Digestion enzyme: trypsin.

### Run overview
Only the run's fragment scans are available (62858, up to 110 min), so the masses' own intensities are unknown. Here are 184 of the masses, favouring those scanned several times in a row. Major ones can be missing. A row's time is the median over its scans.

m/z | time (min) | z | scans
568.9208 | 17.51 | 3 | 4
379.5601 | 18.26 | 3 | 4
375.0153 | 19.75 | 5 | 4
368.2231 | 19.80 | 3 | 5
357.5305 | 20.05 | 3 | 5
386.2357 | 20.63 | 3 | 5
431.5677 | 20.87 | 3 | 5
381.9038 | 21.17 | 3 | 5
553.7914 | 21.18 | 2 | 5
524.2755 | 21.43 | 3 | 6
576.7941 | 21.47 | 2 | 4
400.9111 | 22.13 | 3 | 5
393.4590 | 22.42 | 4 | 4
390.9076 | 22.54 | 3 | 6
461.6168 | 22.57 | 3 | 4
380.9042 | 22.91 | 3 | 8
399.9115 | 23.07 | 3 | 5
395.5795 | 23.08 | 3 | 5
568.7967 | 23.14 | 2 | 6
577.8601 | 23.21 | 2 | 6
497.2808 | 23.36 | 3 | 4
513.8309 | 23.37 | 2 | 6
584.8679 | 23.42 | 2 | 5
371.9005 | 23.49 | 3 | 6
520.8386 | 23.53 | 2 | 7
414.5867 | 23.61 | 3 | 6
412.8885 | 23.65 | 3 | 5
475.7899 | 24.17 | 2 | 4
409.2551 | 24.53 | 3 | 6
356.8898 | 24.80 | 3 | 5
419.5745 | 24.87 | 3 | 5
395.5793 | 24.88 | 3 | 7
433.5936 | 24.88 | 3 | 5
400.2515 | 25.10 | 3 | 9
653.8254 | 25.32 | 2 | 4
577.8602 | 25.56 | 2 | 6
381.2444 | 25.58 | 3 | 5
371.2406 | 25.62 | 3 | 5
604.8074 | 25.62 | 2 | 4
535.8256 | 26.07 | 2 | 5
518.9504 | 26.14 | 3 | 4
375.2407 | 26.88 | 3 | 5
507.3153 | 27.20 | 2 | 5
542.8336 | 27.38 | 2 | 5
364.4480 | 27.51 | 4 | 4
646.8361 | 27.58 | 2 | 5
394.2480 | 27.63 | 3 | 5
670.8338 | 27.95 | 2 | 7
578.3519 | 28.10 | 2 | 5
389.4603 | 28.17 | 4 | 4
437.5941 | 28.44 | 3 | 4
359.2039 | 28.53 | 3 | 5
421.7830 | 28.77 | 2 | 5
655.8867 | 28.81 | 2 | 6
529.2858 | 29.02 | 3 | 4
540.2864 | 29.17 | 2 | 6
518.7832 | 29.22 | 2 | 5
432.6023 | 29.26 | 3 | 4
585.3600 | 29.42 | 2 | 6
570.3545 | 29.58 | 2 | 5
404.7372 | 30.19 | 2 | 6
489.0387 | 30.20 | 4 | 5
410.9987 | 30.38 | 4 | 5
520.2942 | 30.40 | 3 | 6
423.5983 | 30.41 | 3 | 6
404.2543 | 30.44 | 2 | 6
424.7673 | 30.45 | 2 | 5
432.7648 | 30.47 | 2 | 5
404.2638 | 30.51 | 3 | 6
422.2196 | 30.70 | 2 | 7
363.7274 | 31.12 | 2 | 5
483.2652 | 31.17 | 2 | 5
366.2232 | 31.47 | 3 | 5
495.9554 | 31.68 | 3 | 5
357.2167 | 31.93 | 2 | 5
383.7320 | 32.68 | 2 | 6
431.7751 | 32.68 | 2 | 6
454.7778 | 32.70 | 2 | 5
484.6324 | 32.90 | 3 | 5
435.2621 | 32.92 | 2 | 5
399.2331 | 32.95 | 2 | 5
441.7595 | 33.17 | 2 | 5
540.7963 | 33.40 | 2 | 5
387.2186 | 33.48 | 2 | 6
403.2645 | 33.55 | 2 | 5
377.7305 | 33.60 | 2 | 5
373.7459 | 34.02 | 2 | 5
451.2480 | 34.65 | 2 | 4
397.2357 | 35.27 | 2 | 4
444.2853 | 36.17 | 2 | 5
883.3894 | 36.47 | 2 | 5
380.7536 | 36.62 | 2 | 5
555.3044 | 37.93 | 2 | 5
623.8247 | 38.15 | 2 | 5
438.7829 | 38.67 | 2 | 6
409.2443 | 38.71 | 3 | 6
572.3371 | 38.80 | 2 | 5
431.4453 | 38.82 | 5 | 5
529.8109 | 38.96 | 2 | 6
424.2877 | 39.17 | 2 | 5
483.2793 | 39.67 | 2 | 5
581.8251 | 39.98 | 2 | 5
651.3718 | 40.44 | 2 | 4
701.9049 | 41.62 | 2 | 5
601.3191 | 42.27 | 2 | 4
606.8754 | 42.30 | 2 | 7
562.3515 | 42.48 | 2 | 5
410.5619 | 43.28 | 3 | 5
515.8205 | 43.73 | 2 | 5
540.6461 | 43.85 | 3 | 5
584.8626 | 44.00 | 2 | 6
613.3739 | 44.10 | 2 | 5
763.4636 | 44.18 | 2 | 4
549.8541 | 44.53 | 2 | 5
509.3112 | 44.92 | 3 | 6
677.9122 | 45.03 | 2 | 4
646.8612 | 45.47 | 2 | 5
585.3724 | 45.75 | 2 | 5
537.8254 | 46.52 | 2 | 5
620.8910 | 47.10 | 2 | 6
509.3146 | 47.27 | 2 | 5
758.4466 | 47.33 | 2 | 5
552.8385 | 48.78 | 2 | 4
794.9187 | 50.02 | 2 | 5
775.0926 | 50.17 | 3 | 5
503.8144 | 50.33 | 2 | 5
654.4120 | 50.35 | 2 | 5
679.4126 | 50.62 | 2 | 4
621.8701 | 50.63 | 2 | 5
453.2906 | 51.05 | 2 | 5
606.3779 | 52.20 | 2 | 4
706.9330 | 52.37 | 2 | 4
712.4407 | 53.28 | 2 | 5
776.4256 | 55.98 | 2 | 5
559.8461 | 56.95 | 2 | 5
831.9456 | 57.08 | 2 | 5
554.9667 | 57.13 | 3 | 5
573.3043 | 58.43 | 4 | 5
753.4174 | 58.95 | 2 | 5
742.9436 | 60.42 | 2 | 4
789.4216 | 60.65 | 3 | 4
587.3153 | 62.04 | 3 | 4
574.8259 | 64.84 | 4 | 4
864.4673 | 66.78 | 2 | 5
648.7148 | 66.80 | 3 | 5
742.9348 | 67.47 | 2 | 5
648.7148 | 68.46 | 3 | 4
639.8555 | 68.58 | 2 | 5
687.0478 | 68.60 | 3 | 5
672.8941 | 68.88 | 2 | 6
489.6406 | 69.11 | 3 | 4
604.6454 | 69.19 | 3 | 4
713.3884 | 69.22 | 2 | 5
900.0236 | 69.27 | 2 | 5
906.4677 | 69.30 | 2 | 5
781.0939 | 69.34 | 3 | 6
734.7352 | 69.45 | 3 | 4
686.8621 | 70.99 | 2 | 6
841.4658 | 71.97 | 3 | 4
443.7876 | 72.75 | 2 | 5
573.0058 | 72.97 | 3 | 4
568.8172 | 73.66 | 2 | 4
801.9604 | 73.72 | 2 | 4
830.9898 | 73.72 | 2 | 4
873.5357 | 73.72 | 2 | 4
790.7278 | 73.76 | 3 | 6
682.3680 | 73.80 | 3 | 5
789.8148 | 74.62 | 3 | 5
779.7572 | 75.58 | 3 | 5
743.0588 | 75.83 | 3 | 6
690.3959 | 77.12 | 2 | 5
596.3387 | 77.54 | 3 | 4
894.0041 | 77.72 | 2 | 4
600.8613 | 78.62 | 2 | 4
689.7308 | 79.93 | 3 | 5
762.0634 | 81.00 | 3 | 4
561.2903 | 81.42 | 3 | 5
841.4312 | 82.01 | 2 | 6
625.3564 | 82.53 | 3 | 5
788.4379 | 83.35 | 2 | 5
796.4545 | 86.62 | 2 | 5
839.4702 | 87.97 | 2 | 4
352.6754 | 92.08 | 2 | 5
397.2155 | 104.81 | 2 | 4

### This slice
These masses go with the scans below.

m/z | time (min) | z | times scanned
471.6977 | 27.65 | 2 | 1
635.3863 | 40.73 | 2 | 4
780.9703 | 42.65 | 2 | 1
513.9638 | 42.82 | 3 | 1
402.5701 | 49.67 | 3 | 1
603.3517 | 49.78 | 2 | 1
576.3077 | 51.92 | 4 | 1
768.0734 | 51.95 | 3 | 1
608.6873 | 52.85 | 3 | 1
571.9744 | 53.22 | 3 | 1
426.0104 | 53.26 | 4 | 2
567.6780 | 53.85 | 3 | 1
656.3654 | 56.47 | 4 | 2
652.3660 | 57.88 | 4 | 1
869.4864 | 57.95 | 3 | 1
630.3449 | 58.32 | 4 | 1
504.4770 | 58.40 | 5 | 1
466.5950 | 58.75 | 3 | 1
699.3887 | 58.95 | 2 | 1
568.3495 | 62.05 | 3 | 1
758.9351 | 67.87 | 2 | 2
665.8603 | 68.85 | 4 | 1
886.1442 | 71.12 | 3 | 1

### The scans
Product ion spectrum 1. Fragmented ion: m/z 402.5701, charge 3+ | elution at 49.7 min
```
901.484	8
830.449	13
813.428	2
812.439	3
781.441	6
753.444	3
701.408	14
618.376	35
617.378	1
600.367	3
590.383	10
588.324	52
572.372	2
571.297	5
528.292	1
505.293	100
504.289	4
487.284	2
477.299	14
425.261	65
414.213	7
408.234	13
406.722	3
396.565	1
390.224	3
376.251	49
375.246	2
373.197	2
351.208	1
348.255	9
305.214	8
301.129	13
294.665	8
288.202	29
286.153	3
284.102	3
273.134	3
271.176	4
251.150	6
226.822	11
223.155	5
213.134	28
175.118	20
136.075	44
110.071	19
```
Candidate peptides:
  (tmtpro)-AELYHLR, near certain
Peak labels:
```
901.484	8 ?
830.449	13 y6
813.428	2 y6-NH3
812.439	3 y6-H2O
781.441	6 b4
753.444	3 a4
701.408	14 y5
618.376	35 b3
617.378	1 ?
600.367	3 b3-H2O
590.383	10 a3
588.324	52 y4
572.372	2 ?
571.297	5 y4-NH3
528.292	1 ?
505.293	100 b2
504.289	4 ?
487.284	2 b2-H2O
477.299	14 a2
425.261	65 y3
414.213	7 int(LYH)
408.234	13 y3-NH3
406.722	3 y6-H2O++
396.565	1 parent-H2O+++
390.224	3 ?
376.251	49 b1
375.246	2 ?
373.197	2 ?
351.208	1 y5++
348.255	9 a1
305.214	8 tag ion
301.129	13 int(YH)
294.665	8 y4++
288.202	29 y2
286.153	3 y4-NH3++
284.102	3 ?
273.134	3 int(YH-CO)
271.176	4 y2-NH3
251.150	6 int(HL)
226.822	11 ?
223.155	5 int(HL-CO)
213.134	28 y3++
175.118	20 y1
136.075	44 Imm-Y
110.071	19 Imm-H
```

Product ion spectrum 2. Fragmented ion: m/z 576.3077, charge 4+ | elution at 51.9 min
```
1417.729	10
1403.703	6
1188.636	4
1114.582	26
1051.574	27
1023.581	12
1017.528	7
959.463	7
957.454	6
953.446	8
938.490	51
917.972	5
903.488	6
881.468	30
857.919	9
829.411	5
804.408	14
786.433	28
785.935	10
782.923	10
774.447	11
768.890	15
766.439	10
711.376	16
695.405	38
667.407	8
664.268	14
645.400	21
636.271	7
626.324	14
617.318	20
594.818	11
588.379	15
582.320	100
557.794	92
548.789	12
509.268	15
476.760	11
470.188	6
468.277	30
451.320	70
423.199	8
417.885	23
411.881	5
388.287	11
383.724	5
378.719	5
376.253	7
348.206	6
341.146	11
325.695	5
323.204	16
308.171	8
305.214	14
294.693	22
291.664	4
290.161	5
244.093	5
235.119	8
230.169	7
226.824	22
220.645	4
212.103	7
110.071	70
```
Candidate peptides:
  (tmtpro)-YNLADGIHPNEEGHK(tmtpro), near certain
Peak labels:
```
1417.729	10 ?
1403.703	6 ?
1188.636	4 b8
1114.582	26 y7
1051.574	27 b7
1023.581	12 a7
1017.528	7 y6
959.463	7 ?
957.454	6 ?
953.446	8 ?
938.490	51 b6
917.972	5 y14++
903.488	6 y5
881.468	30 b5
857.919	9 b13++
829.411	5 b12++
804.408	14 y12++
786.433	28 ?
785.935	10 ?
782.923	10 ?
774.447	11 y4
768.890	15 y11++
766.439	10 b4
711.376	16 y10++
695.405	38 b3
667.407	8 a3
664.268	14 int(PNEEGH)
645.400	21 y3
636.271	7 ?
626.324	14 y8++
617.318	20 y8-H2O++
594.818	11 b8++
588.379	15 y2
582.320	100 b2
557.794	92 y7++
548.789	12 y7-H2O++
509.268	15 y6++
476.760	11 ?
470.188	6 int(PNEE)
468.277	30 b1
451.320	70 y1
423.199	8 int(DGIH)
417.885	23 y8+++
411.881	5 ?
388.287	11 ?
383.724	5 ?
378.719	5 y4-H2O++
376.253	7 ?
348.206	6 ?
341.146	11 int(PNE)
325.695	5 ?
323.204	16 y3++
308.171	8 int(GIH)
305.214	14 tag ion
294.693	22 y2++
291.664	4 ?
290.161	5 ?
244.093	5 int(NE)
235.119	8 int(HP)
230.169	7 ?
226.824	22 ?
220.645	4 ?
212.103	7 int(PN)
110.071	70 Imm-H
```

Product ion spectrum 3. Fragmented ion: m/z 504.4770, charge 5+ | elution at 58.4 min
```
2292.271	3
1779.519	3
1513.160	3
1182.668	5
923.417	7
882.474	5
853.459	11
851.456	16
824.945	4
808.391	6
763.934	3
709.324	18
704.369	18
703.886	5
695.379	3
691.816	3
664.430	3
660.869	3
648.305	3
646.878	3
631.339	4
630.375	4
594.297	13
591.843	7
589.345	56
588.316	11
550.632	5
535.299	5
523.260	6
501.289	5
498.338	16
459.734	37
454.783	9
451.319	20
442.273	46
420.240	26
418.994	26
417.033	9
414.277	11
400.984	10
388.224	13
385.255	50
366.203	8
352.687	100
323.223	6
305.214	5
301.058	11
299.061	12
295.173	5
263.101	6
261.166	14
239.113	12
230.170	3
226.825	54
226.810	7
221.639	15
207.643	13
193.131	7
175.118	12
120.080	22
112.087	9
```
Candidate peptides:
  (tmtpro)-THTSPIQIHSLENEELPLR, very likely
  (tmtpro)-HTTSPIQIHSLENEELPLR, long shot
Peak labels (best match):
```
2292.271	3 ?
1779.519	3 ?
1513.160	3 ?
1182.668	5 b8
923.417	7 ?
882.474	5 ?
853.459	11 ?
851.456	16 ?
824.945	4 b12++
808.391	6 ?
763.934	3 ?
709.324	18 ?
704.369	18 ?
703.886	5 b10++
695.379	3 b10-NH3++
691.816	3 ?
664.430	3 ?
660.869	3 ?
648.305	3 ?
646.878	3 ?
631.339	4 ?
630.375	4 ?
594.297	13 ?
591.843	7 b8++
589.345	56 ?
588.316	11 b13+++
550.632	5 ?
535.299	5 b7++
523.260	6 ?
501.289	5 ?
498.338	16 y4
459.734	37 ?
454.783	9 ?
451.319	20 ?
442.273	46 ?
420.240	26 ?
418.994	26 ?
417.033	9 ?
414.277	11 ?
400.984	10 ?
388.224	13 ?
385.255	50 y3
366.203	8 b4++
352.687	100 ?
323.223	6 ?
305.214	5 tag ion
301.058	11 ?
299.061	12 ?
295.173	5 ?
263.101	6 ?
261.166	14 ?
239.113	12 ?
230.170	3 ?
226.825	54 ?
226.810	7 ?
221.639	15 ?
207.643	13 ?
193.131	7 y3++
175.118	12 y1
120.080	22 ?
112.087	9 Imm-R-NH3
```

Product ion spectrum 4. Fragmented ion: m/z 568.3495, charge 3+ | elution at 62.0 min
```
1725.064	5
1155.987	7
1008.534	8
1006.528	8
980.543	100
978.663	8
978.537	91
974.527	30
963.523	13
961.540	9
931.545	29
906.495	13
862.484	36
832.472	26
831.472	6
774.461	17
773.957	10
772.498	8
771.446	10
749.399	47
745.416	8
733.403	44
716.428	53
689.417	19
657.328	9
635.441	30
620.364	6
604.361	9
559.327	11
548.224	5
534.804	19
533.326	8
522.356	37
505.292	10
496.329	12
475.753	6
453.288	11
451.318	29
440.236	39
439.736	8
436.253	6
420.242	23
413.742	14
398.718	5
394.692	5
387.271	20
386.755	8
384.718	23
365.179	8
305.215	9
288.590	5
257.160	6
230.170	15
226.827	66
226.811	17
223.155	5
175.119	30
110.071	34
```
Candidate peptides:
  (tmtpro)-AEVEVVHLAK(tmtpro), near certain
Peak labels:
```
1725.064	5 ?
1155.987	7 ?
1008.534	8 ?
1006.528	8 ?
980.543	100 ?
978.663	8 ?
978.537	91 ?
974.527	30 ?
963.523	13 ?
961.540	9 ?
931.545	29 b6
906.495	13 ?
862.484	36 ?
832.472	26 b5
831.472	6 ?
774.461	17 ?
773.957	10 ?
772.498	8 y4
771.446	10 ?
749.399	47 ?
745.416	8 ?
733.403	44 b4
716.428	53 ?
689.417	19 ?
657.328	9 ?
635.441	30 y3
620.364	6 ?
604.361	9 b3
559.327	11 ?
548.224	5 ?
534.804	19 b7++
533.326	8 ?
522.356	37 y2
505.292	10 b2
496.329	12 ?
475.753	6 ?
453.288	11 ?
451.318	29 y1
440.236	39 ?
439.736	8 ?
436.253	6 ?
420.242	23 ?
413.742	14 ?
398.718	5 ?
394.692	5 ?
387.271	20 ?
386.755	8 y4++
384.718	23 ?
365.179	8 ?
305.215	9 tag ion
288.590	5 ?
257.160	6 ?
230.170	15 ?
226.827	66 ?
226.811	17 ?
223.155	5 ?
175.119	30 ?
110.071	34 Imm-H
```

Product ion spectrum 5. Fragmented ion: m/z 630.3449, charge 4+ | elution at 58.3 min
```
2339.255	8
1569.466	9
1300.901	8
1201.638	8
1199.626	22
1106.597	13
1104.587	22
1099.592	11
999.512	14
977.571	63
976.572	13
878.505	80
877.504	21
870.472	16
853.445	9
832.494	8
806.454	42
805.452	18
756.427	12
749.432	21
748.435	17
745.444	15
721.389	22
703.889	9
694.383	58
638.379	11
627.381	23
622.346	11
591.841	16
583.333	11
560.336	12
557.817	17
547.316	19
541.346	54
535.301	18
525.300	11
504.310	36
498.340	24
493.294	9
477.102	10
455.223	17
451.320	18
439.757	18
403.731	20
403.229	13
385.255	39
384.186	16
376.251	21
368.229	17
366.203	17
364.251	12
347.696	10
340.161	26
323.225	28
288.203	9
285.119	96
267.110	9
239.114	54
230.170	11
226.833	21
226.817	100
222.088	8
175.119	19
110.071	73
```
The same neutral mass as scan 3, in a different charge state and at about the same time. Recurring here: that scan's b4++, b7++, b8++, b10++, y1, y3 and y4.
Candidate peptides:
  (tmtpro)-THTSPIQIHSLENEELPLR, near certain
Peak labels:
```
2339.255	8 ?
1569.466	9 ?
1300.901	8 ?
1201.638	8 ?
1199.626	22 y10
1106.597	13 ?
1104.587	22 ?
1099.592	11 ?
999.512	14 y8
977.571	63 ?
976.572	13 ?
878.505	80 ?
877.504	21 ?
870.472	16 y7
853.445	9 y7-NH3
832.494	8 ?
806.454	42 ?
805.452	18 ?
756.427	12 y6
749.432	21 ?
748.435	17 ?
745.444	15 ?
721.389	22 ?
703.889	9 b10++
694.383	58 ?
638.379	11 ?
627.381	23 y5
622.346	11 ?
591.841	16 b8++
583.333	11 b8-NH3++
560.336	12 ?
557.817	17 ?
547.316	19 ?
541.346	54 ?
535.301	18 b7++
525.300	11 ?
504.310	36 ?
498.340	24 y4
493.294	9 ?
477.102	10 ?
455.223	17 ?
451.320	18 ?
439.757	18 ?
403.731	20 ?
403.229	13 ?
385.255	39 y3
384.186	16 ?
376.251	21 ?
368.229	17 y3-NH3
366.203	17 b4++
364.251	12 ?
347.696	10 ?
340.161	26 ?
323.225	28 ?
288.203	9 y2
285.119	96 ?
267.110	9 ?
239.114	54 ?
230.170	11 ?
226.833	21 ?
226.817	100 ?
222.088	8 ?
175.119	19 y1
110.071	73 Imm-H
```

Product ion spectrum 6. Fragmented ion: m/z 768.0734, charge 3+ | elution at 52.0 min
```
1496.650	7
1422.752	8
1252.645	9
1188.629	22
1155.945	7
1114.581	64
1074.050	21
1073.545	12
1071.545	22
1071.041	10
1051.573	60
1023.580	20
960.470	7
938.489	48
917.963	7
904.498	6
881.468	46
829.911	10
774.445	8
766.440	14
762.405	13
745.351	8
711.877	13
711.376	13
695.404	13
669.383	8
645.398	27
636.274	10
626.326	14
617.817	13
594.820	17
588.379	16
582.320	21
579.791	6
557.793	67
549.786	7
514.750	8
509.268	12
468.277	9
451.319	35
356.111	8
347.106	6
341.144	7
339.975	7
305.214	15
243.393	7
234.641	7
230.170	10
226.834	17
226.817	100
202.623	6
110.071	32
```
Same neutral mass as scan 2, at another charge and at about the same time. The peaks in common include scan 2's y3, y4, y6++, y7, y7++, y8++, y10++ and y14++.
Candidate peptides:
  (tmtpro)-YNLADGIHPNEEGHK(tmtpro), near certain
Peak labels:
```
1496.650	7 ?
1422.752	8 ?
1252.645	9 ?
1188.629	22 b8
1155.945	7 ?
1114.581	64 y7
1074.050	21 ?
1073.545	12 ?
1071.545	22 ?
1071.041	10 ?
1051.573	60 b7
1023.580	20 a7
960.470	7 ?
938.489	48 b6
917.963	7 y14++
904.498	6 ?
881.468	46 b5
829.911	10 ?
774.445	8 y4
766.440	14 b4
762.405	13 ?
745.351	8 ?
711.877	13 y10++ isotope
711.376	13 y10++
695.404	13 b3
669.383	8 ?
645.398	27 y3
636.274	10 ?
626.326	14 y8++
617.817	13 ?
594.820	17 b8++
588.379	16 y2
582.320	21 b2
579.791	6 ?
557.793	67 y7++
549.786	7 ?
514.750	8 ?
509.268	12 y6++
468.277	9 b1
451.319	35 y1
356.111	8 ?
347.106	6 ?
341.144	7 int(PNE)
339.975	7 ?
305.214	15 tag ion
243.393	7 ?
234.641	7 ?
230.170	10 ?
226.834	17 ?
226.817	100 ?
202.623	6 ?
110.071	32 Imm-H
```

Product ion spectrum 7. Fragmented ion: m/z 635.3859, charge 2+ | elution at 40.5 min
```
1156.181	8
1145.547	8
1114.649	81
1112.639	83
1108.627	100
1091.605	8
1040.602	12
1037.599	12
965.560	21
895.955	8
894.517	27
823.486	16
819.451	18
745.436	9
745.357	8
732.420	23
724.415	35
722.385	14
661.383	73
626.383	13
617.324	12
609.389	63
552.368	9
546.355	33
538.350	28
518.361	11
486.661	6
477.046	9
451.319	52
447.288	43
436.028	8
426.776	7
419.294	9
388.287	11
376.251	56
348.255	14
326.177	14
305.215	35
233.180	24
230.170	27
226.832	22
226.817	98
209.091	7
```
Candidate peptides:
  (tmtpro)-AAVDASK(tmtpro), near certain
Peak labels:
```
1156.181	8 ?
1145.547	8 ?
1114.649	81 ?
1112.639	83 ?
1108.627	100 ?
1091.605	8 ?
1040.602	12 ?
1037.599	12 ?
965.560	21 ?
895.955	8 ?
894.517	27 y6
823.486	16 y5
819.451	18 b6
745.436	9 ?
745.357	8 ?
732.420	23 b5
724.415	35 y4
722.385	14 ?
661.383	73 b4
626.383	13 parent-H2O++
617.324	12 ?
609.389	63 y3
552.368	9 ?
546.355	33 b3
538.350	28 y2
518.361	11 a3
486.661	6 ?
477.046	9 ?
451.319	52 y1
447.288	43 b2
436.028	8 ?
426.776	7 ?
419.294	9 a2
388.287	11 ?
376.251	56 b1
348.255	14 a1
326.177	14 ?
305.215	35 tag ion
233.180	24 ?
230.170	27 ?
226.832	22 ?
226.817	98 ?
209.091	7 ?
```

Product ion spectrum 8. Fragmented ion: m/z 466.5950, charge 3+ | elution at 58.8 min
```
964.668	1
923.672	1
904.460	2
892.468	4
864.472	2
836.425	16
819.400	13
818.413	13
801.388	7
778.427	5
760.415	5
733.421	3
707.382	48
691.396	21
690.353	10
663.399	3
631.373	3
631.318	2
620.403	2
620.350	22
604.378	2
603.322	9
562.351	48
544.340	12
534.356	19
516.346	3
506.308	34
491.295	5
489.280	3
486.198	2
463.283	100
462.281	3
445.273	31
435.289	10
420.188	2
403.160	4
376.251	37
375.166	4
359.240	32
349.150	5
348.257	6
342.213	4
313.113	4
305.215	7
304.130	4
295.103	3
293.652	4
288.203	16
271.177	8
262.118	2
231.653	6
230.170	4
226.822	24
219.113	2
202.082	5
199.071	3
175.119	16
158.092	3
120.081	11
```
Candidate peptides:
  (tmtpro)-ASVESNFALR, near certain
Peak labels:
```
964.668	1 ?
923.672	1 ?
904.460	2 ?
892.468	4 b6
864.472	2 a6
836.425	16 y7
819.400	13 y7-NH3
818.413	13 y7-H2O
801.388	7 ?
778.427	5 b5
760.415	5 b5-H2O
733.421	3 ?
707.382	48 y6
691.396	21 b4
690.353	10 y6-NH3
663.399	3 a4
631.373	3 ?
631.318	2 ?
620.403	2 ?
620.350	22 y5
604.378	2 ?
603.322	9 y5-NH3
562.351	48 b3
544.340	12 b3-H2O
534.356	19 a3
516.346	3 ?
506.308	34 y4
491.295	5 ?
489.280	3 y4-NH3
486.198	2 ?
463.283	100 b2
462.281	3 ?
445.273	31 b2-H2O
435.289	10 a2
420.188	2 int(SNFA)
403.160	4 ?
376.251	37 b1
375.166	4 ?
359.240	32 y3
349.150	5 int(SNF)
348.257	6 a1
342.213	4 y3-NH3
313.113	4 ?
305.215	7 tag ion
304.130	4 ?
295.103	3 ?
293.652	4 ?
288.203	16 y2
271.177	8 y2-NH3
262.118	2 int(NF)
231.653	6 ?
230.170	4 ?
226.822	24 ?
219.113	2 int(FA)
202.082	5 int(SN)
199.071	3 ?
175.119	16 y1
158.092	3 y1-NH3
120.081	11 Imm-F
```

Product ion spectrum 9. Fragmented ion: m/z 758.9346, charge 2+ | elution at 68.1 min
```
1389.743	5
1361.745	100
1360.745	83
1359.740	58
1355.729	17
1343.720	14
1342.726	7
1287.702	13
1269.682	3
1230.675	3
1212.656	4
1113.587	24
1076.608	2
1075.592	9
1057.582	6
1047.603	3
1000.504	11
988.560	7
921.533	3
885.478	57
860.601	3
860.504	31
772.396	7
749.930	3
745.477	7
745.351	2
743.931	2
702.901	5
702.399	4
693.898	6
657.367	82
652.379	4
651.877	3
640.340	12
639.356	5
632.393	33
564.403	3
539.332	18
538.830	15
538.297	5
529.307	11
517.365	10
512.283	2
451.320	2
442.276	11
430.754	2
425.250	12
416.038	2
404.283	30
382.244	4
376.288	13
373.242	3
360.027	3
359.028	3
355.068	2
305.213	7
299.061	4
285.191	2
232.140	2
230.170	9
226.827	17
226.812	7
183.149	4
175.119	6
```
Candidate peptides:
  (tmtpro)-VIDIDQSPIGR, near certain
Peak labels:
```
1389.743	5 ?
1361.745	100 ?
1360.745	83 ?
1359.740	58 ?
1355.729	17 ?
1343.720	14 ?
1342.726	7 ?
1287.702	13 ?
1269.682	3 ?
1230.675	3 ?
1212.656	4 ?
1113.587	24 y10
1076.608	2 ?
1075.592	9 b7
1057.582	6 b7-H2O
1047.603	3 a7
1000.504	11 y9
988.560	7 b6
921.533	3 ?
885.478	57 y8
860.601	3 ?
860.504	31 b5
772.396	7 y7
749.930	3 parent-H2O++
745.477	7 b4
745.351	2 ?
743.931	2 ?
702.901	5 ?
702.399	4 ?
693.898	6 ?
657.367	82 y6
652.379	4 ?
651.877	3 ?
640.340	12 y6-NH3
639.356	5 y6-H2O
632.393	33 b3
564.403	3 ?
539.332	18 ?
538.830	15 ?
538.297	5 ?
529.307	11 y5
517.365	10 b2
512.283	2 y5-NH3
451.320	2 ?
442.276	11 y4
430.754	2 ?
425.250	12 y4-NH3
416.038	2 ?
404.283	30 b1
382.244	4 ?
376.288	13 a1
373.242	3 ?
360.027	3 ?
359.028	3 ?
355.068	2 ?
305.213	7 tag ion
299.061	4 ?
285.191	2 ?
232.140	2 y2
230.170	9 ?
226.827	17 ?
226.812	7 ?
183.149	4 ?
175.119	6 y1
```

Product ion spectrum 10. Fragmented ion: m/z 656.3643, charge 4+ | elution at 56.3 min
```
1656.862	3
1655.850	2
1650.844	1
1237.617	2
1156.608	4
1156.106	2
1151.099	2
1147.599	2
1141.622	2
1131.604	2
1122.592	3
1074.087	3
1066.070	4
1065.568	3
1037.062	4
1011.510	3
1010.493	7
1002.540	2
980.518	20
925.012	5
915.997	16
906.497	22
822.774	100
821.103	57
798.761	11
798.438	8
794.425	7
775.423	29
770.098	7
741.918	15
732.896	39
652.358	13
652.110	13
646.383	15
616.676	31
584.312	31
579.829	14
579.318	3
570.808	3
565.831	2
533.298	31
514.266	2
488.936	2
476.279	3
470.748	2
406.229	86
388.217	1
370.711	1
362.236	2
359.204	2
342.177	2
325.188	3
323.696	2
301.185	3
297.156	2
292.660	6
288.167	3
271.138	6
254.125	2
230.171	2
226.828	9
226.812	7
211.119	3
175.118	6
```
Candidate peptides:
  (tmtpro)-GNGIELGGRPINISEARPQAP(ox)R, very likely
Peak labels:
```
1656.862	3 ?
1655.850	2 ?
1650.844	1 ?
1237.617	2 y11-NH3
1156.608	4 ?
1156.106	2 ?
1151.099	2 ?
1147.599	2 ?
1141.622	2 b9-NH3
1131.604	2 ?
1122.592	3 y10-H2O
1074.087	3 y20++
1066.070	4 y20-NH3++ isotope
1065.568	3 y20-NH3++
1037.062	4 y19-NH3++
1011.510	3 ?
1010.493	7 y9-NH3
1002.540	2 b8
980.518	20 y18-NH3++
925.012	5 ?
915.997	16 y17-NH3++
906.497	22 b15++
822.774	100 ?
821.103	57 ?
798.761	11 ?
798.438	8 ?
794.425	7 y7-NH3
775.423	29 b5
770.098	7 ?
741.918	15 b12++
732.896	39 y13++
652.358	13 parent-NH3++++ isotope
652.110	13 parent-NH3++++
646.383	15 b4
616.676	31 y17+++
584.312	31 y5
579.829	14 b9++
579.318	3 ?
570.808	3 y10++
565.831	2 ?
533.298	31 b3
514.266	2 y9++
488.936	2 y13+++
476.279	3 b2
470.748	2 y8++
406.229	86 y7++
388.217	1 ?
370.711	1 y6++
362.236	2 b1
359.204	2 y3
342.177	2 y3-NH3
325.188	3 int(PIN)
323.696	2 ?
301.185	3 ?
297.156	2 int(PQA)
292.660	6 y5++
288.167	3 y2
271.138	6 y2-NH3
254.125	2 ?
230.171	2 ?
226.828	9 ?
226.812	7 ?
211.119	3 ?
175.118	6 y1
```

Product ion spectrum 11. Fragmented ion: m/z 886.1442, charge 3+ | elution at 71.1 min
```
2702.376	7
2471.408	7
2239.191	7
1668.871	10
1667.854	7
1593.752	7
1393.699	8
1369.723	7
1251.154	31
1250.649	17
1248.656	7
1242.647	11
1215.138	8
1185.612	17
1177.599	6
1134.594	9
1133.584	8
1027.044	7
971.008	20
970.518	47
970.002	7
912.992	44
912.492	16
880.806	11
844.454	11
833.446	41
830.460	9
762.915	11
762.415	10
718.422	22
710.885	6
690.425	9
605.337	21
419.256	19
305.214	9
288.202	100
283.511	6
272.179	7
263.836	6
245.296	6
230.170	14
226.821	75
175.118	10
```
Candidate peptides:
  (tmtpro)-NWIDK(tmtpro)EEYPQSAAIDLR, near certain
Peak labels:
```
2702.376	7 ?
2471.408	7 ?
2239.191	7 ?
1668.871	10 b8-H2O
1667.854	7 ?
1593.752	7 ?
1393.699	8 ?
1369.723	7 ?
1251.154	31 ?
1250.649	17 ?
1248.656	7 ?
1242.647	11 ?
1215.138	8 ?
1185.612	17 ?
1177.599	6 ?
1134.594	9 y10 isotope
1133.584	8 y10
1027.044	7 b12-NH3++
971.008	20 ?
970.518	47 y9
970.002	7 y14++
912.992	44 ?
912.492	16 y13++
880.806	11 ?
844.454	11 ?
833.446	41 b4
830.460	9 ?
762.915	11 b7++ isotope
762.415	10 b7++
718.422	22 b3
710.885	6 ?
690.425	9 a3
605.337	21 b2
419.256	19 b1
305.214	9 tag ion
288.202	100 y2
283.511	6 ?
272.179	7 ?
263.836	6 ?
245.296	6 ?
230.170	14 ?
226.821	75 ?
175.118	10 y1
```

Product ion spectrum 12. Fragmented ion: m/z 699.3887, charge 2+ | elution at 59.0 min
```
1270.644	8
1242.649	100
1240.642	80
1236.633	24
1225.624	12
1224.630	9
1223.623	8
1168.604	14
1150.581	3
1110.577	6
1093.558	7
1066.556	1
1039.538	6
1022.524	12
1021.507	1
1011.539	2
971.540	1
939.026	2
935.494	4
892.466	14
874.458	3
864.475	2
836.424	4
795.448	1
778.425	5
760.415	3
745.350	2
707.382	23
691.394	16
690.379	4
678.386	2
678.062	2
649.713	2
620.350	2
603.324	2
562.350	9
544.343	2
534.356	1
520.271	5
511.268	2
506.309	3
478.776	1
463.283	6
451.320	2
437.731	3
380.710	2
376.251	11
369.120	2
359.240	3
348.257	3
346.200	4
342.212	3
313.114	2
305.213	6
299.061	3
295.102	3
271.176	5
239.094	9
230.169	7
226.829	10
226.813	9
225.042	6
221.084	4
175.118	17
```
The same neutral mass as scan 8, at another charge and at about the same time. Recurring here: scan 8's b5, b6, y1, y3, y4, y5, y6 and y7.
Candidate peptides:
  (tmtpro)-ASVESNFALR, near certain
Peak labels:
```
1270.644	8 ?
1242.649	100 ?
1240.642	80 ?
1236.633	24 ?
1225.624	12 ?
1224.630	9 ?
1223.623	8 ?
1168.604	14 ?
1150.581	3 ?
1110.577	6 b8
1093.558	7 ?
1066.556	1 ?
1039.538	6 b7
1022.524	12 y9
1021.507	1 ?
1011.539	2 a7
971.540	1 ?
939.026	2 ?
935.494	4 y8
892.466	14 b6
874.458	3 b6-H2O
864.475	2 a6
836.424	4 y7
795.448	1 ?
778.425	5 b5
760.415	3 b5-H2O
745.350	2 ?
707.382	23 y6
691.394	16 b4
690.379	4 parent-H2O++
678.386	2 ?
678.062	2 ?
649.713	2 ?
620.350	2 y5
603.324	2 y5-NH3
562.350	9 b3
544.343	2 b3-H2O
534.356	1 a3
520.271	5 ?
511.268	2 ?
506.309	3 y4
478.776	1 ?
463.283	6 b2
451.320	2 ?
437.731	3 ?
380.710	2 ?
376.251	11 b1
369.120	2 ?
359.240	3 y3
348.257	3 a1
346.200	4 ?
342.212	3 y3-NH3
313.114	2 ?
305.213	6 tag ion
299.061	3 ?
295.102	3 ?
271.176	5 y2-NH3
239.094	9 ?
230.169	7 ?
226.829	10 ?
226.813	9 ?
225.042	6 ?
221.084	4 ?
175.118	17 y1
```

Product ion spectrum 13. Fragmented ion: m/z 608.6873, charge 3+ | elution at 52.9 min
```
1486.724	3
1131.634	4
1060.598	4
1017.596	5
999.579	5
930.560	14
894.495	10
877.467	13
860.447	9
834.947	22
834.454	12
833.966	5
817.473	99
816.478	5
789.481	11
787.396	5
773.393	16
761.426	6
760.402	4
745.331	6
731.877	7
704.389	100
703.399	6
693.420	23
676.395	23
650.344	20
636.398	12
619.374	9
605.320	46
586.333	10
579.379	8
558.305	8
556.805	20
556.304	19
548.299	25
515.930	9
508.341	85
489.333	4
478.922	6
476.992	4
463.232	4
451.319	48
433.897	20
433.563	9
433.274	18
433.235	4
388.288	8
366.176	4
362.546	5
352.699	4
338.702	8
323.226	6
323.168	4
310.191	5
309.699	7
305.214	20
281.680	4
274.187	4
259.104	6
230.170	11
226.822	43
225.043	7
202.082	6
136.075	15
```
Candidate peptides:
  (tmtpro)-QN(deam)GVLISNGQGK(tmtpro), near certain
Peak labels:
```
1486.724	3 ?
1131.634	4 b8
1060.598	4 ?
1017.596	5 b7
999.579	5 b7-H2O
930.560	14 b6
894.495	10 y6
877.467	13 y6-NH3
860.447	9 ?
834.947	22 ?
834.454	12 ?
833.966	5 ?
817.473	99 b5
816.478	5 ?
789.481	11 a5
787.396	5 ?
773.393	16 ?
761.426	6 ?
760.402	4 ?
745.331	6 ?
731.877	7 ?
704.389	100 b4
703.399	6 ?
693.420	23 y4
676.395	23 y4-NH3
650.344	20 ?
636.398	12 y3
619.374	9 y3-NH3
605.320	46 b3
586.333	10 ?
579.379	8 ?
558.305	8 ?
556.805	20 ?
556.304	19 ?
548.299	25 b2
515.930	9 ?
508.341	85 y2
489.333	4 ?
478.922	6 ?
476.992	4 ?
463.232	4 ?
451.319	48 y1
433.897	20 ?
433.563	9 ?
433.274	18 b1
433.235	4 ?
388.288	8 ?
366.176	4 ?
362.546	5 ?
352.699	4 ?
338.702	8 y4-NH3++
323.226	6 ?
323.168	4 ?
310.191	5 y3-NH3++
309.699	7 ?
305.214	20 tag ion
281.680	4 ?
274.187	4 ?
259.104	6 int(SNG)
230.170	11 ?
226.822	43 ?
225.043	7 ?
202.082	6 int(SN)
136.075	15 ?
```

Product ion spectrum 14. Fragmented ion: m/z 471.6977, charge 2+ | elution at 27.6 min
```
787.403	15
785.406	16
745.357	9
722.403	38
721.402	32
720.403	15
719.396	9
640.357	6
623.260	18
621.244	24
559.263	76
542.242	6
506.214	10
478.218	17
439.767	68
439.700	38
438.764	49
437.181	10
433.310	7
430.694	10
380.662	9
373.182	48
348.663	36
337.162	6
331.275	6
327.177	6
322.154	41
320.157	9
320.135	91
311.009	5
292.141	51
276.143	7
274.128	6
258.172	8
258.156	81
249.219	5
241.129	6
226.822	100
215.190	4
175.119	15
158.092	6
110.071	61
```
Candidate peptides: unassigned

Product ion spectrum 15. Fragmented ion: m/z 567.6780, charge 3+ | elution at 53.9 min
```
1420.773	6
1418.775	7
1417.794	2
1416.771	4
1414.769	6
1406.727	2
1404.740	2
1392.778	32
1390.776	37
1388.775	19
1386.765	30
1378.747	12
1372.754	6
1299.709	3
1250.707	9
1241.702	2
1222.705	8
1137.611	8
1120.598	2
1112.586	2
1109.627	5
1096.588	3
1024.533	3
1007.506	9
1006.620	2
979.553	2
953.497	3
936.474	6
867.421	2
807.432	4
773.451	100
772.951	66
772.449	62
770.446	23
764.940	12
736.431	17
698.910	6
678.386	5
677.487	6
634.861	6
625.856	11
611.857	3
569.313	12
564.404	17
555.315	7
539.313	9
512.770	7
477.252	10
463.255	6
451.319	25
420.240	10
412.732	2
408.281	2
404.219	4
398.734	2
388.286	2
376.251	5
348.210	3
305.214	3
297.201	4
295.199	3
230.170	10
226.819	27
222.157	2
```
Candidate peptides:
  (tmtpro)-AYREEAIIK(tmtpro), near certain
Peak labels:
```
1420.773	6 ?
1418.775	7 ?
1417.794	2 ?
1416.771	4 ?
1414.769	6 ?
1406.727	2 ?
1404.740	2 ?
1392.778	32 ?
1390.776	37 ?
1388.775	19 ?
1386.765	30 ?
1378.747	12 ?
1372.754	6 ?
1299.709	3 ?
1250.707	9 b8
1241.702	2 ?
1222.705	8 a8
1137.611	8 b7
1120.598	2 b7-NH3
1112.586	2 ?
1109.627	5 a7
1096.588	3 ?
1024.533	3 b6
1007.506	9 b6-NH3
1006.620	2 ?
979.553	2 ?
953.497	3 b5
936.474	6 b5-NH3
867.421	2 ?
807.432	4 b4-NH3
773.451	100 ?
772.951	66 ?
772.449	62 ?
770.446	23 ?
764.940	12 ?
736.431	17 ?
698.910	6 ?
678.386	5 b3-NH3
677.487	6 y3
634.861	6 ?
625.856	11 b8++
611.857	3 ?
569.313	12 b7++
564.404	17 y2
555.315	7 ?
539.313	9 b2
512.770	7 b6++
477.252	10 b5++
463.255	6 ?
451.319	25 y1
420.240	10 ?
412.732	2 b4++
408.281	2 ?
404.219	4 b4-NH3++
398.734	2 ?
388.286	2 ?
376.251	5 b1
348.210	3 b3++
305.214	3 tag ion
297.201	4 ?
295.199	3 ?
230.170	10 ?
226.819	27 ?
222.157	2 ?
```

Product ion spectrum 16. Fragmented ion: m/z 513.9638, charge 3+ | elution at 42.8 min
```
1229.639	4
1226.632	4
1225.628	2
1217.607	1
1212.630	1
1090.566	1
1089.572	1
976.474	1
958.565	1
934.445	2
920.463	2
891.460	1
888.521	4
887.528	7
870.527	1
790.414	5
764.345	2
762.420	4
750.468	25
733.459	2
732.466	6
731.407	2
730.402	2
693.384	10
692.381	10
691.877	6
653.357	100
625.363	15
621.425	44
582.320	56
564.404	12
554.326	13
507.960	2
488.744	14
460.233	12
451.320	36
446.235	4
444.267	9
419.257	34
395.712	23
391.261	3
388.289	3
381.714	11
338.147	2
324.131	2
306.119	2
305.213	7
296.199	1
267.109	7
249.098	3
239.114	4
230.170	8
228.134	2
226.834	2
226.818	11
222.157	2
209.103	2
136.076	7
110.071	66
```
Candidate peptides:
  (tmtpro)-NYAHEGLK(tmtpro), near certain
Peak labels:
```
1229.639	4 ?
1226.632	4 ?
1225.628	2 ?
1217.607	1 ?
1212.630	1 ?
1090.566	1 b7 isotope
1089.572	1 b7
976.474	1 b6
958.565	1 y6
934.445	2 ?
920.463	2 ?
891.460	1 ?
888.521	4 ?
887.528	7 y5
870.527	1 ?
790.414	5 b4
764.345	2 ?
762.420	4 a4
750.468	25 y4
733.459	2 ?
732.466	6 ?
731.407	2 ?
730.402	2 ?
693.384	10 ?
692.381	10 ?
691.877	6 ?
653.357	100 b3
625.363	15 a3
621.425	44 y3
582.320	56 b2
564.404	12 y2
554.326	13 a2
507.960	2 parent-H2O+++
488.744	14 b6++
460.233	12 b5++
451.320	36 y1
446.235	4 ?
444.267	9 y5++
419.257	34 b1
395.712	23 b4++
391.261	3 a1
388.289	3 ?
381.714	11 ?
338.147	2 int(AHE)
324.131	2 int(HEG)
306.119	2 int(HEG-H2O)
305.213	7 tag ion
296.199	1 ?
267.109	7 int(HE)
249.098	3 int(HE-H2O)
239.114	4 int(HE-CO)
230.170	8 ?
228.134	2 ?
226.834	2 ?
226.818	11 ?
222.157	2 ?
209.103	2 int(AH)
136.076	7 Imm-Y
110.071	66 Imm-H
```

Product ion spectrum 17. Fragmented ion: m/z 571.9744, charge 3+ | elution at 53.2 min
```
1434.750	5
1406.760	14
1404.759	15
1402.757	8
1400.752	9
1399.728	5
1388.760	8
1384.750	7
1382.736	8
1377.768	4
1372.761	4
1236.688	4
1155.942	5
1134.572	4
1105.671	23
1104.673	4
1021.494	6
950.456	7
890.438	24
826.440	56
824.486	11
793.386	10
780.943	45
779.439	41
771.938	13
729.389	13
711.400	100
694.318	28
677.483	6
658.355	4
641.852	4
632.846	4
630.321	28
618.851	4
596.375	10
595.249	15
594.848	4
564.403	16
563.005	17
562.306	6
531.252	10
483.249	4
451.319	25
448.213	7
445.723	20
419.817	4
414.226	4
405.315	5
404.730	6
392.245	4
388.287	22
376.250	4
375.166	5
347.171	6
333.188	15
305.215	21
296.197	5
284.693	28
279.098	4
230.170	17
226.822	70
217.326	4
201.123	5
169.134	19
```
Candidate peptides:
  K(tmtpro)YDIPVVM(ox)DSAR, very likely
Peak labels:
```
1434.750	5 ?
1406.760	14 ?
1404.759	15 b10-CH4SO
1402.757	8 ?
1400.752	9 ?
1399.728	5 ?
1388.760	8 ?
1384.750	7 ?
1382.736	8 ?
1377.768	4 ?
1372.761	4 ?
1236.688	4 ?
1155.942	5 ?
1134.572	4 ?
1105.671	23 ?
1104.673	4 ?
1021.494	6 ?
950.456	7 ?
890.438	24 y8
826.440	56 y8-CH4SO
824.486	11 b4
793.386	10 y7
780.943	45 ?
779.439	41 ?
771.938	13 ?
729.389	13 y7-CH4SO
711.400	100 b3
694.318	28 y6
677.483	6 ?
658.355	4 ?
641.852	4 ?
632.846	4 ?
630.321	28 y6-CH4SO
618.851	4 ?
596.375	10 b2
595.249	15 y5
594.848	4 ?
564.403	16 ?
563.005	17 ?
562.306	6 ?
531.252	10 y5-CH4SO
483.249	4 ?
451.319	25 ?
448.213	7 y4
445.723	20 y8++
419.817	4 ?
414.226	4 ?
405.315	5 a1
404.730	6 ?
392.245	4 ?
388.287	22 ?
376.250	4 ?
375.166	5 ?
347.171	6 ?
333.188	15 y3
305.215	21 tag ion
296.197	5 int(PVV)
284.693	28 ?
279.098	4 ?
230.170	17 ?
226.822	70 ?
217.326	4 ?
201.123	5 ?
169.134	19 ?
```

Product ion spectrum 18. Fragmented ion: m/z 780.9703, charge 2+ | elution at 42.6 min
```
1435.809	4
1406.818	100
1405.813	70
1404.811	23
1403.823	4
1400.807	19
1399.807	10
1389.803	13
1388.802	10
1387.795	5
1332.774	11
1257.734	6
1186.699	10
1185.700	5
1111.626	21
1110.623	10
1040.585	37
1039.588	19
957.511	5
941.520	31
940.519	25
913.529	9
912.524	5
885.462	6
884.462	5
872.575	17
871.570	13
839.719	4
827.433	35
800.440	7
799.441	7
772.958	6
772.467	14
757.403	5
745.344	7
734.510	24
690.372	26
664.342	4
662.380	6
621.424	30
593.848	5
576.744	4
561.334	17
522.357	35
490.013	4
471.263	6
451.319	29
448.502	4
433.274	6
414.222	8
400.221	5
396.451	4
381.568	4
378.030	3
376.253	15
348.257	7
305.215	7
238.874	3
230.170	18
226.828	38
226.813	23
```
Candidate peptides:
  (tmtpro)-AGQEHLVAK(tmtpro), near certain
Peak labels:
```
1435.809	4 ?
1406.818	100 ?
1405.813	70 ?
1404.811	23 ?
1403.823	4 ?
1400.807	19 ?
1399.807	10 ?
1389.803	13 ?
1388.802	10 ?
1387.795	5 ?
1332.774	11 ?
1257.734	6 ?
1186.699	10 ?
1185.700	5 y8
1111.626	21 ?
1110.623	10 b8
1040.585	37 ?
1039.588	19 b7
957.511	5 ?
941.520	31 ?
940.519	25 b6
913.529	9 ?
912.524	5 a6
885.462	6 ?
884.462	5 ?
872.575	17 ?
871.570	13 y5
839.719	4 ?
827.433	35 b5
800.440	7 a5 isotope
799.441	7 a5
772.958	6 ?
772.467	14 parent-NH3++
757.403	5 ?
745.344	7 ?
734.510	24 y4
690.372	26 b4
664.342	4 ?
662.380	6 a4
621.424	30 y3
593.848	5 ?
576.744	4 ?
561.334	17 b3
522.357	35 y2
490.013	4 ?
471.263	6 ?
451.319	29 y1
448.502	4 ?
433.274	6 b2
414.222	8 b5++
400.221	5 ?
396.451	4 ?
381.568	4 ?
378.030	3 ?
376.253	15 b1
348.257	7 a1
305.215	7 tag ion
238.874	3 ?
230.170	18 ?
226.828	38 ?
226.813	23 ?
```

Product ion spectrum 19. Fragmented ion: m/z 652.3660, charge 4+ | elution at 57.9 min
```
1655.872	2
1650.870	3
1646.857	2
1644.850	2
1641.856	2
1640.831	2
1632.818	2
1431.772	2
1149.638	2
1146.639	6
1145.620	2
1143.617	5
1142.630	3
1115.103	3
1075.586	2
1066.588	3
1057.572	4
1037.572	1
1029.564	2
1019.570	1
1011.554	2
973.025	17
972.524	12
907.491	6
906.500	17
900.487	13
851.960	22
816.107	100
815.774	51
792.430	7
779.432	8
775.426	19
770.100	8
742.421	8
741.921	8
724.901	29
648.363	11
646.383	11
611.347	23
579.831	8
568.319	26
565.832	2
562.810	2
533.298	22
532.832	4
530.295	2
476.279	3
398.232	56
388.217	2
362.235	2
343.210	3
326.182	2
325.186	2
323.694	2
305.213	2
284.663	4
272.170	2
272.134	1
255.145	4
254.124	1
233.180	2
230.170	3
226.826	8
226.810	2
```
Compared with scan 10, the neutral mass is about 15.99 Da lighter. Shared peaks include scan 10's b1, b2, b3, b4, b5, b9++, b12++ and b15++. Shifted by that mass, divided by the ion's charge: scan 10's y2 to 272.17, y3 to 343.21, y5 to 568.32, y5++ to 284.66, y7++ to 398.23.
Candidate peptides:
  (tmtpro)-GNGIELGGRPINISEARPQAPR, near certain
Peak labels:
```
1655.872	2 ?
1650.870	3 ?
1646.857	2 ?
1644.850	2 ?
1641.856	2 ?
1640.831	2 ?
1632.818	2 ?
1431.772	2 y13-NH3
1149.638	2 ?
1146.639	6 ?
1145.620	2 ?
1143.617	5 ?
1142.630	3 ?
1115.103	3 ?
1075.586	2 ?
1066.588	3 ?
1057.572	4 y20-NH3++
1037.572	1 y19++
1029.564	2 ?
1019.570	1 ?
1011.554	2 b17-NH3++
973.025	17 y18-NH3++ isotope
972.524	12 y18-NH3++
907.491	6 ?
906.500	17 b15++
900.487	13 ?
851.960	22 ?
816.107	100 ?
815.774	51 ?
792.430	7 ?
779.432	8 ?
775.426	19 b5
770.100	8 ?
742.421	8 b12++ isotope
741.921	8 b12++
724.901	29 y13++
648.363	11 ?
646.383	11 b4
611.347	23 y17+++
579.831	8 b9++
568.319	26 y5
565.832	2 ?
562.810	2 y10++
533.298	22 b3
532.832	4 ?
530.295	2 ?
476.279	3 b2
398.232	56 y7++
388.217	2 ?
362.235	2 b1
343.210	3 y3
326.182	2 y3-NH3
325.186	2 int(PIN)
323.694	2 ?
305.213	2 tag ion
284.663	4 y5++
272.170	2 y2
272.134	1 ?
255.145	4 y2-NH3
254.124	1 ?
233.180	2 ?
230.170	3 ?
226.826	8 ?
226.810	2 ?
```

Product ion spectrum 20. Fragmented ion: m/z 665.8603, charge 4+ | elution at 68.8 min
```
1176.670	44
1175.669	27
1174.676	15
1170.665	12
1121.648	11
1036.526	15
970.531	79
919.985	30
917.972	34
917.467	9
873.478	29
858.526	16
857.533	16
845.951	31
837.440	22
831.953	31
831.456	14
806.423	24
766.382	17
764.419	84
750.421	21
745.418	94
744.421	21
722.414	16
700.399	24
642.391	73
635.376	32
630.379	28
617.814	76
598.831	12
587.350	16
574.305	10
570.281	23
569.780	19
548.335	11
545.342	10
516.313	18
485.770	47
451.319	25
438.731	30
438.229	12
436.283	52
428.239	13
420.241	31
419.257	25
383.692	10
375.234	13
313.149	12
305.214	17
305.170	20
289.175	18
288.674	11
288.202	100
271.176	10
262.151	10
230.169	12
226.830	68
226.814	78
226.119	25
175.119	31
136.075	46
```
Compared with scan 11, the neutral mass is about 4.00 Da heavier. Recurring here: that scan's b1, y1, y2 and y9. Moved by the same mass, divided by the ion's charge: scan 11's b3 to 722.41, b4 to 837.44, b7++ to 764.42.
Candidate peptides:
  (tmtpro)-NW(kyn)IDK(tmtpro)EEYPQSAAIDLR, very likely
Peak labels:
```
1176.670	44 ?
1175.669	27 ?
1174.676	15 ?
1170.665	12 ?
1121.648	11 ?
1036.526	15 ?
970.531	79 y9
919.985	30 ?
917.972	34 ?
917.467	9 ?
873.478	29 y8
858.526	16 ?
857.533	16 ?
845.951	31 b8++
837.440	22 b4
831.953	31 ?
831.456	14 ?
806.423	24 int(DK(tmtpro)EE)
766.382	17 ?
764.419	84 b7++
750.421	21 ?
745.418	94 y7
744.421	21 ?
722.414	16 b3
700.399	24 ?
642.391	73 ?
635.376	32 b5++
630.379	28 ?
617.814	76 ?
598.831	12 ?
587.350	16 y5
574.305	10 ?
570.281	23 ?
569.780	19 ?
548.335	11 ?
545.342	10 ?
516.313	18 y4
485.770	47 y9++
451.319	25 ?
438.731	30 ?
438.229	12 ?
436.283	52 ?
428.239	13 y8-H2O++
420.241	31 ?
419.257	25 b1
383.692	10 ?
375.234	13 ?
313.149	12 int(PQS)
305.214	17 tag ion
305.170	20 ?
289.175	18 ?
288.674	11 ?
288.202	100 y2
271.176	10 y2-NH3
262.151	10 ?
230.169	12 ?
226.830	68 ?
226.814	78 ?
226.119	25 ?
175.119	31 y1
136.075	46 Imm-Y
```

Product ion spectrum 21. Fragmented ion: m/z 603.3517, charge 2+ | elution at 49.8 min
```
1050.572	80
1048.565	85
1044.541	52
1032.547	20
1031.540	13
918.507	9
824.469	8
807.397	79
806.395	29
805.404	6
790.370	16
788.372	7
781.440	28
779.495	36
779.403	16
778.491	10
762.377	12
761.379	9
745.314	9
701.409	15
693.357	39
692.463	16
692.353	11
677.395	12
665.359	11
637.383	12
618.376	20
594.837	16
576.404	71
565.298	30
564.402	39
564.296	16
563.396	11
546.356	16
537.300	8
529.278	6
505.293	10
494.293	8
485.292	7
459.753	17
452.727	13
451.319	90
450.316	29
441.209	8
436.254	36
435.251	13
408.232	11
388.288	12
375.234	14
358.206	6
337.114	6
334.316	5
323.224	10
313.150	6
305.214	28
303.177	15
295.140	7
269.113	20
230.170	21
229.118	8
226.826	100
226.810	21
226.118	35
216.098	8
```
Same neutral mass as scan 1, in a different charge state and at about the same time. The peaks in common include scan 1's b2, b3, b4 and y5.
Candidate peptides:
  (tmtpro)-AELYHLR, very likely
Peak labels:
```
1050.572	80 ?
1048.565	85 ?
1044.541	52 ?
1032.547	20 ?
1031.540	13 ?
918.507	9 ?
824.469	8 ?
807.397	79 ?
806.395	29 ?
805.404	6 ?
790.370	16 ?
788.372	7 ?
781.440	28 b4
779.495	36 ?
779.403	16 ?
778.491	10 ?
762.377	12 ?
761.379	9 ?
745.314	9 ?
701.409	15 y5
693.357	39 ?
692.463	16 ?
692.353	11 ?
677.395	12 ?
665.359	11 ?
637.383	12 ?
618.376	20 b3
594.837	16 parent-NH3++
576.404	71 ?
565.298	30 ?
564.402	39 ?
564.296	16 ?
563.396	11 ?
546.356	16 ?
537.300	8 ?
529.278	6 ?
505.293	10 b2
494.293	8 ?
485.292	7 ?
459.753	17 b5++
452.727	13 ?
451.319	90 ?
450.316	29 ?
441.209	8 ?
436.254	36 ?
435.251	13 ?
408.232	11 y3-NH3
388.288	12 ?
375.234	14 ?
358.206	6 ?
337.114	6 ?
334.316	5 ?
323.224	10 ?
313.150	6 ?
305.214	28 tag ion
303.177	15 ?
295.140	7 ?
269.113	20 ?
230.170	21 ?
229.118	8 ?
226.826	100 ?
226.810	21 ?
226.118	35 ?
216.098	8 ?
```
Probable second peptide in the scan: (tmtpro)-MEQNPQSQLK(tmtpro) [z=3] - 451.32 [y1]; 564.40 [y2]; 565.30 [b2]; 692.46 [y3]; 693.36 [b3]; 779.50 [y4]; 807.40 [b4]

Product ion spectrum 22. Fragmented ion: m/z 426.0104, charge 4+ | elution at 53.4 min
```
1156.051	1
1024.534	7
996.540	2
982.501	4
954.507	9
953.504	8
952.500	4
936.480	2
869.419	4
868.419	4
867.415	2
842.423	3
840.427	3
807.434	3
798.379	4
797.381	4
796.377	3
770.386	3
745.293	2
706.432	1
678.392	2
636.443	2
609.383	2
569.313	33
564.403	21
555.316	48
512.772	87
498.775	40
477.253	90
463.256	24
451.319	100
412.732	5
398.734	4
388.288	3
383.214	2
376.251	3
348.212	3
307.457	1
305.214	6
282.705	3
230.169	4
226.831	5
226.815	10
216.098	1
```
The same neutral mass as scan 15, at another charge and at about the same time. Shared peaks include scan 15's b4++, b5, b5++, b6, b6++, b7++, y1 and y2.
Candidate peptides:
  (tmtpro)-AYREEAIIK(tmtpro), near certain
Peak labels:
```
1156.051	1 ?
1024.534	7 b6
996.540	2 a6
982.501	4 ?
954.507	9 ?
953.504	8 b5
952.500	4 ?
936.480	2 b5-NH3
869.419	4 ?
868.419	4 ?
867.415	2 ?
842.423	3 ?
840.427	3 ?
807.434	3 b4-NH3
798.379	4 ?
797.381	4 ?
796.377	3 ?
770.386	3 ?
745.293	2 ?
706.432	1 ?
678.392	2 b3-NH3
636.443	2 ?
609.383	2 ?
569.313	33 b7++
564.403	21 y2
555.316	48 ?
512.772	87 b6++
498.775	40 ?
477.253	90 b5++
463.256	24 ?
451.319	100 y1
412.732	5 b4++
398.734	4 ?
388.288	3 ?
383.214	2 ?
376.251	3 b1
348.212	3 b3++
307.457	1 ?
305.214	6 tag ion
282.705	3 y2++
230.169	4 ?
226.831	5 ?
226.815	10 ?
216.098	1 ?
```

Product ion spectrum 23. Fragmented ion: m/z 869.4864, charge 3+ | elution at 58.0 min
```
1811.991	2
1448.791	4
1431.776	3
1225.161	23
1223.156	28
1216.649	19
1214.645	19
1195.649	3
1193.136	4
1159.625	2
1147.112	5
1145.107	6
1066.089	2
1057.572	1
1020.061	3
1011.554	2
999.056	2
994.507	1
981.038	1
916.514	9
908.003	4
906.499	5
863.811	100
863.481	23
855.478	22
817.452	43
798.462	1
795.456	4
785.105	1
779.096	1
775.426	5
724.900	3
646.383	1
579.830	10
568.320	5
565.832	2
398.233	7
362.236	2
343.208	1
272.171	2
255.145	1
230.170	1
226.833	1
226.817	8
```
Same neutral mass as scan 19, at another charge and at about the same time. The peaks in common include scan 19's b5, b9++, b15++, y2, y3, y5, y7++ and y13++.
Candidate peptides:
  (tmtpro)-GNGIELGGRPINISEARPQAPR, near certain
Peak labels:
```
1811.991	2 b15
1448.791	4 y13
1431.776	3 y13-NH3
1225.161	23 ?
1223.156	28 ?
1216.649	19 ?
1214.645	19 ?
1195.649	3 ?
1193.136	4 ?
1159.625	2 b20-NH3++
1147.112	5 ?
1145.107	6 ?
1066.089	2 y20++
1057.572	1 y20-NH3++
1020.061	3 b17++
1011.554	2 b17-NH3++
999.056	2 ?
994.507	1 y9-NH3
981.038	1 y18++
916.514	9 y17++
908.003	4 y17-NH3++
906.499	5 b15++
863.811	100 parent-NH3+++
863.481	23 parent-H2O+++
855.478	22 ?
817.452	43 ?
798.462	1 b13++
795.456	4 y7
785.105	1 ?
779.096	1 ?
775.426	5 b5
724.900	3 y13++
646.383	1 b4
579.830	10 b9++
568.320	5 y5
565.832	2 ?
398.233	7 y7++
362.236	2 b1
343.208	1 y3
272.171	2 y2
255.145	1 y2-NH3
230.170	1 ?
226.833	1 ?
226.817	8 ?
```

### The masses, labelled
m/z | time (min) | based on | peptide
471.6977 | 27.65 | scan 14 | no label
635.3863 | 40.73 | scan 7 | (tmtpro)-AAVDASK(tmtpro)
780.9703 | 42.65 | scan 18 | (tmtpro)-AGQEHLVAK(tmtpro)
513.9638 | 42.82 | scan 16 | (tmtpro)-NYAHEGLK(tmtpro)
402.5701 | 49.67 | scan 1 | (tmtpro)-AELYHLR
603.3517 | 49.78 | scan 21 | (tmtpro)-AELYHLR
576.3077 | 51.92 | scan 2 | (tmtpro)-YNLADGIHPNEEGHK(tmtpro)
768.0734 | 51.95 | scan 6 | (tmtpro)-YNLADGIHPNEEGHK(tmtpro)
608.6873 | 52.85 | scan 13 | (tmtpro)-QN(deam)GVLISNGQGK(tmtpro)
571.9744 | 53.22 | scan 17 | K(tmtpro)YDIPVVM(ox)DSAR
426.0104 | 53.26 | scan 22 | (tmtpro)-AYREEAIIK(tmtpro)
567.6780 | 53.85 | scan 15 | (tmtpro)-AYREEAIIK(tmtpro)
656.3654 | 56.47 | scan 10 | (tmtpro)-GNGIELGGRPINISEARPQAP(ox)R
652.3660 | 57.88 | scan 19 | (tmtpro)-GNGIELGGRPINISEARPQAPR
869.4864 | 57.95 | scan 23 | (tmtpro)-GNGIELGGRPINISEARPQAPR
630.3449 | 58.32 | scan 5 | (tmtpro)-THTSPIQIHSLENEELPLR
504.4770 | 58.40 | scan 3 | (tmtpro)-THTSPIQIHSLENEELPLR
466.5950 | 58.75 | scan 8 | (tmtpro)-ASVESNFALR
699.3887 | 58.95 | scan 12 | (tmtpro)-ASVESNFALR
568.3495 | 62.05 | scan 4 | (tmtpro)-AEVEVVHLAK(tmtpro)
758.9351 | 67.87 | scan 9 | (tmtpro)-VIDIDQSPIGR
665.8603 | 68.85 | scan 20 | (tmtpro)-NW(kyn)IDK(tmtpro)EEYPQSAAIDLR
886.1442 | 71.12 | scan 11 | (tmtpro)-NWIDK(tmtpro)EEYPQSAAIDLR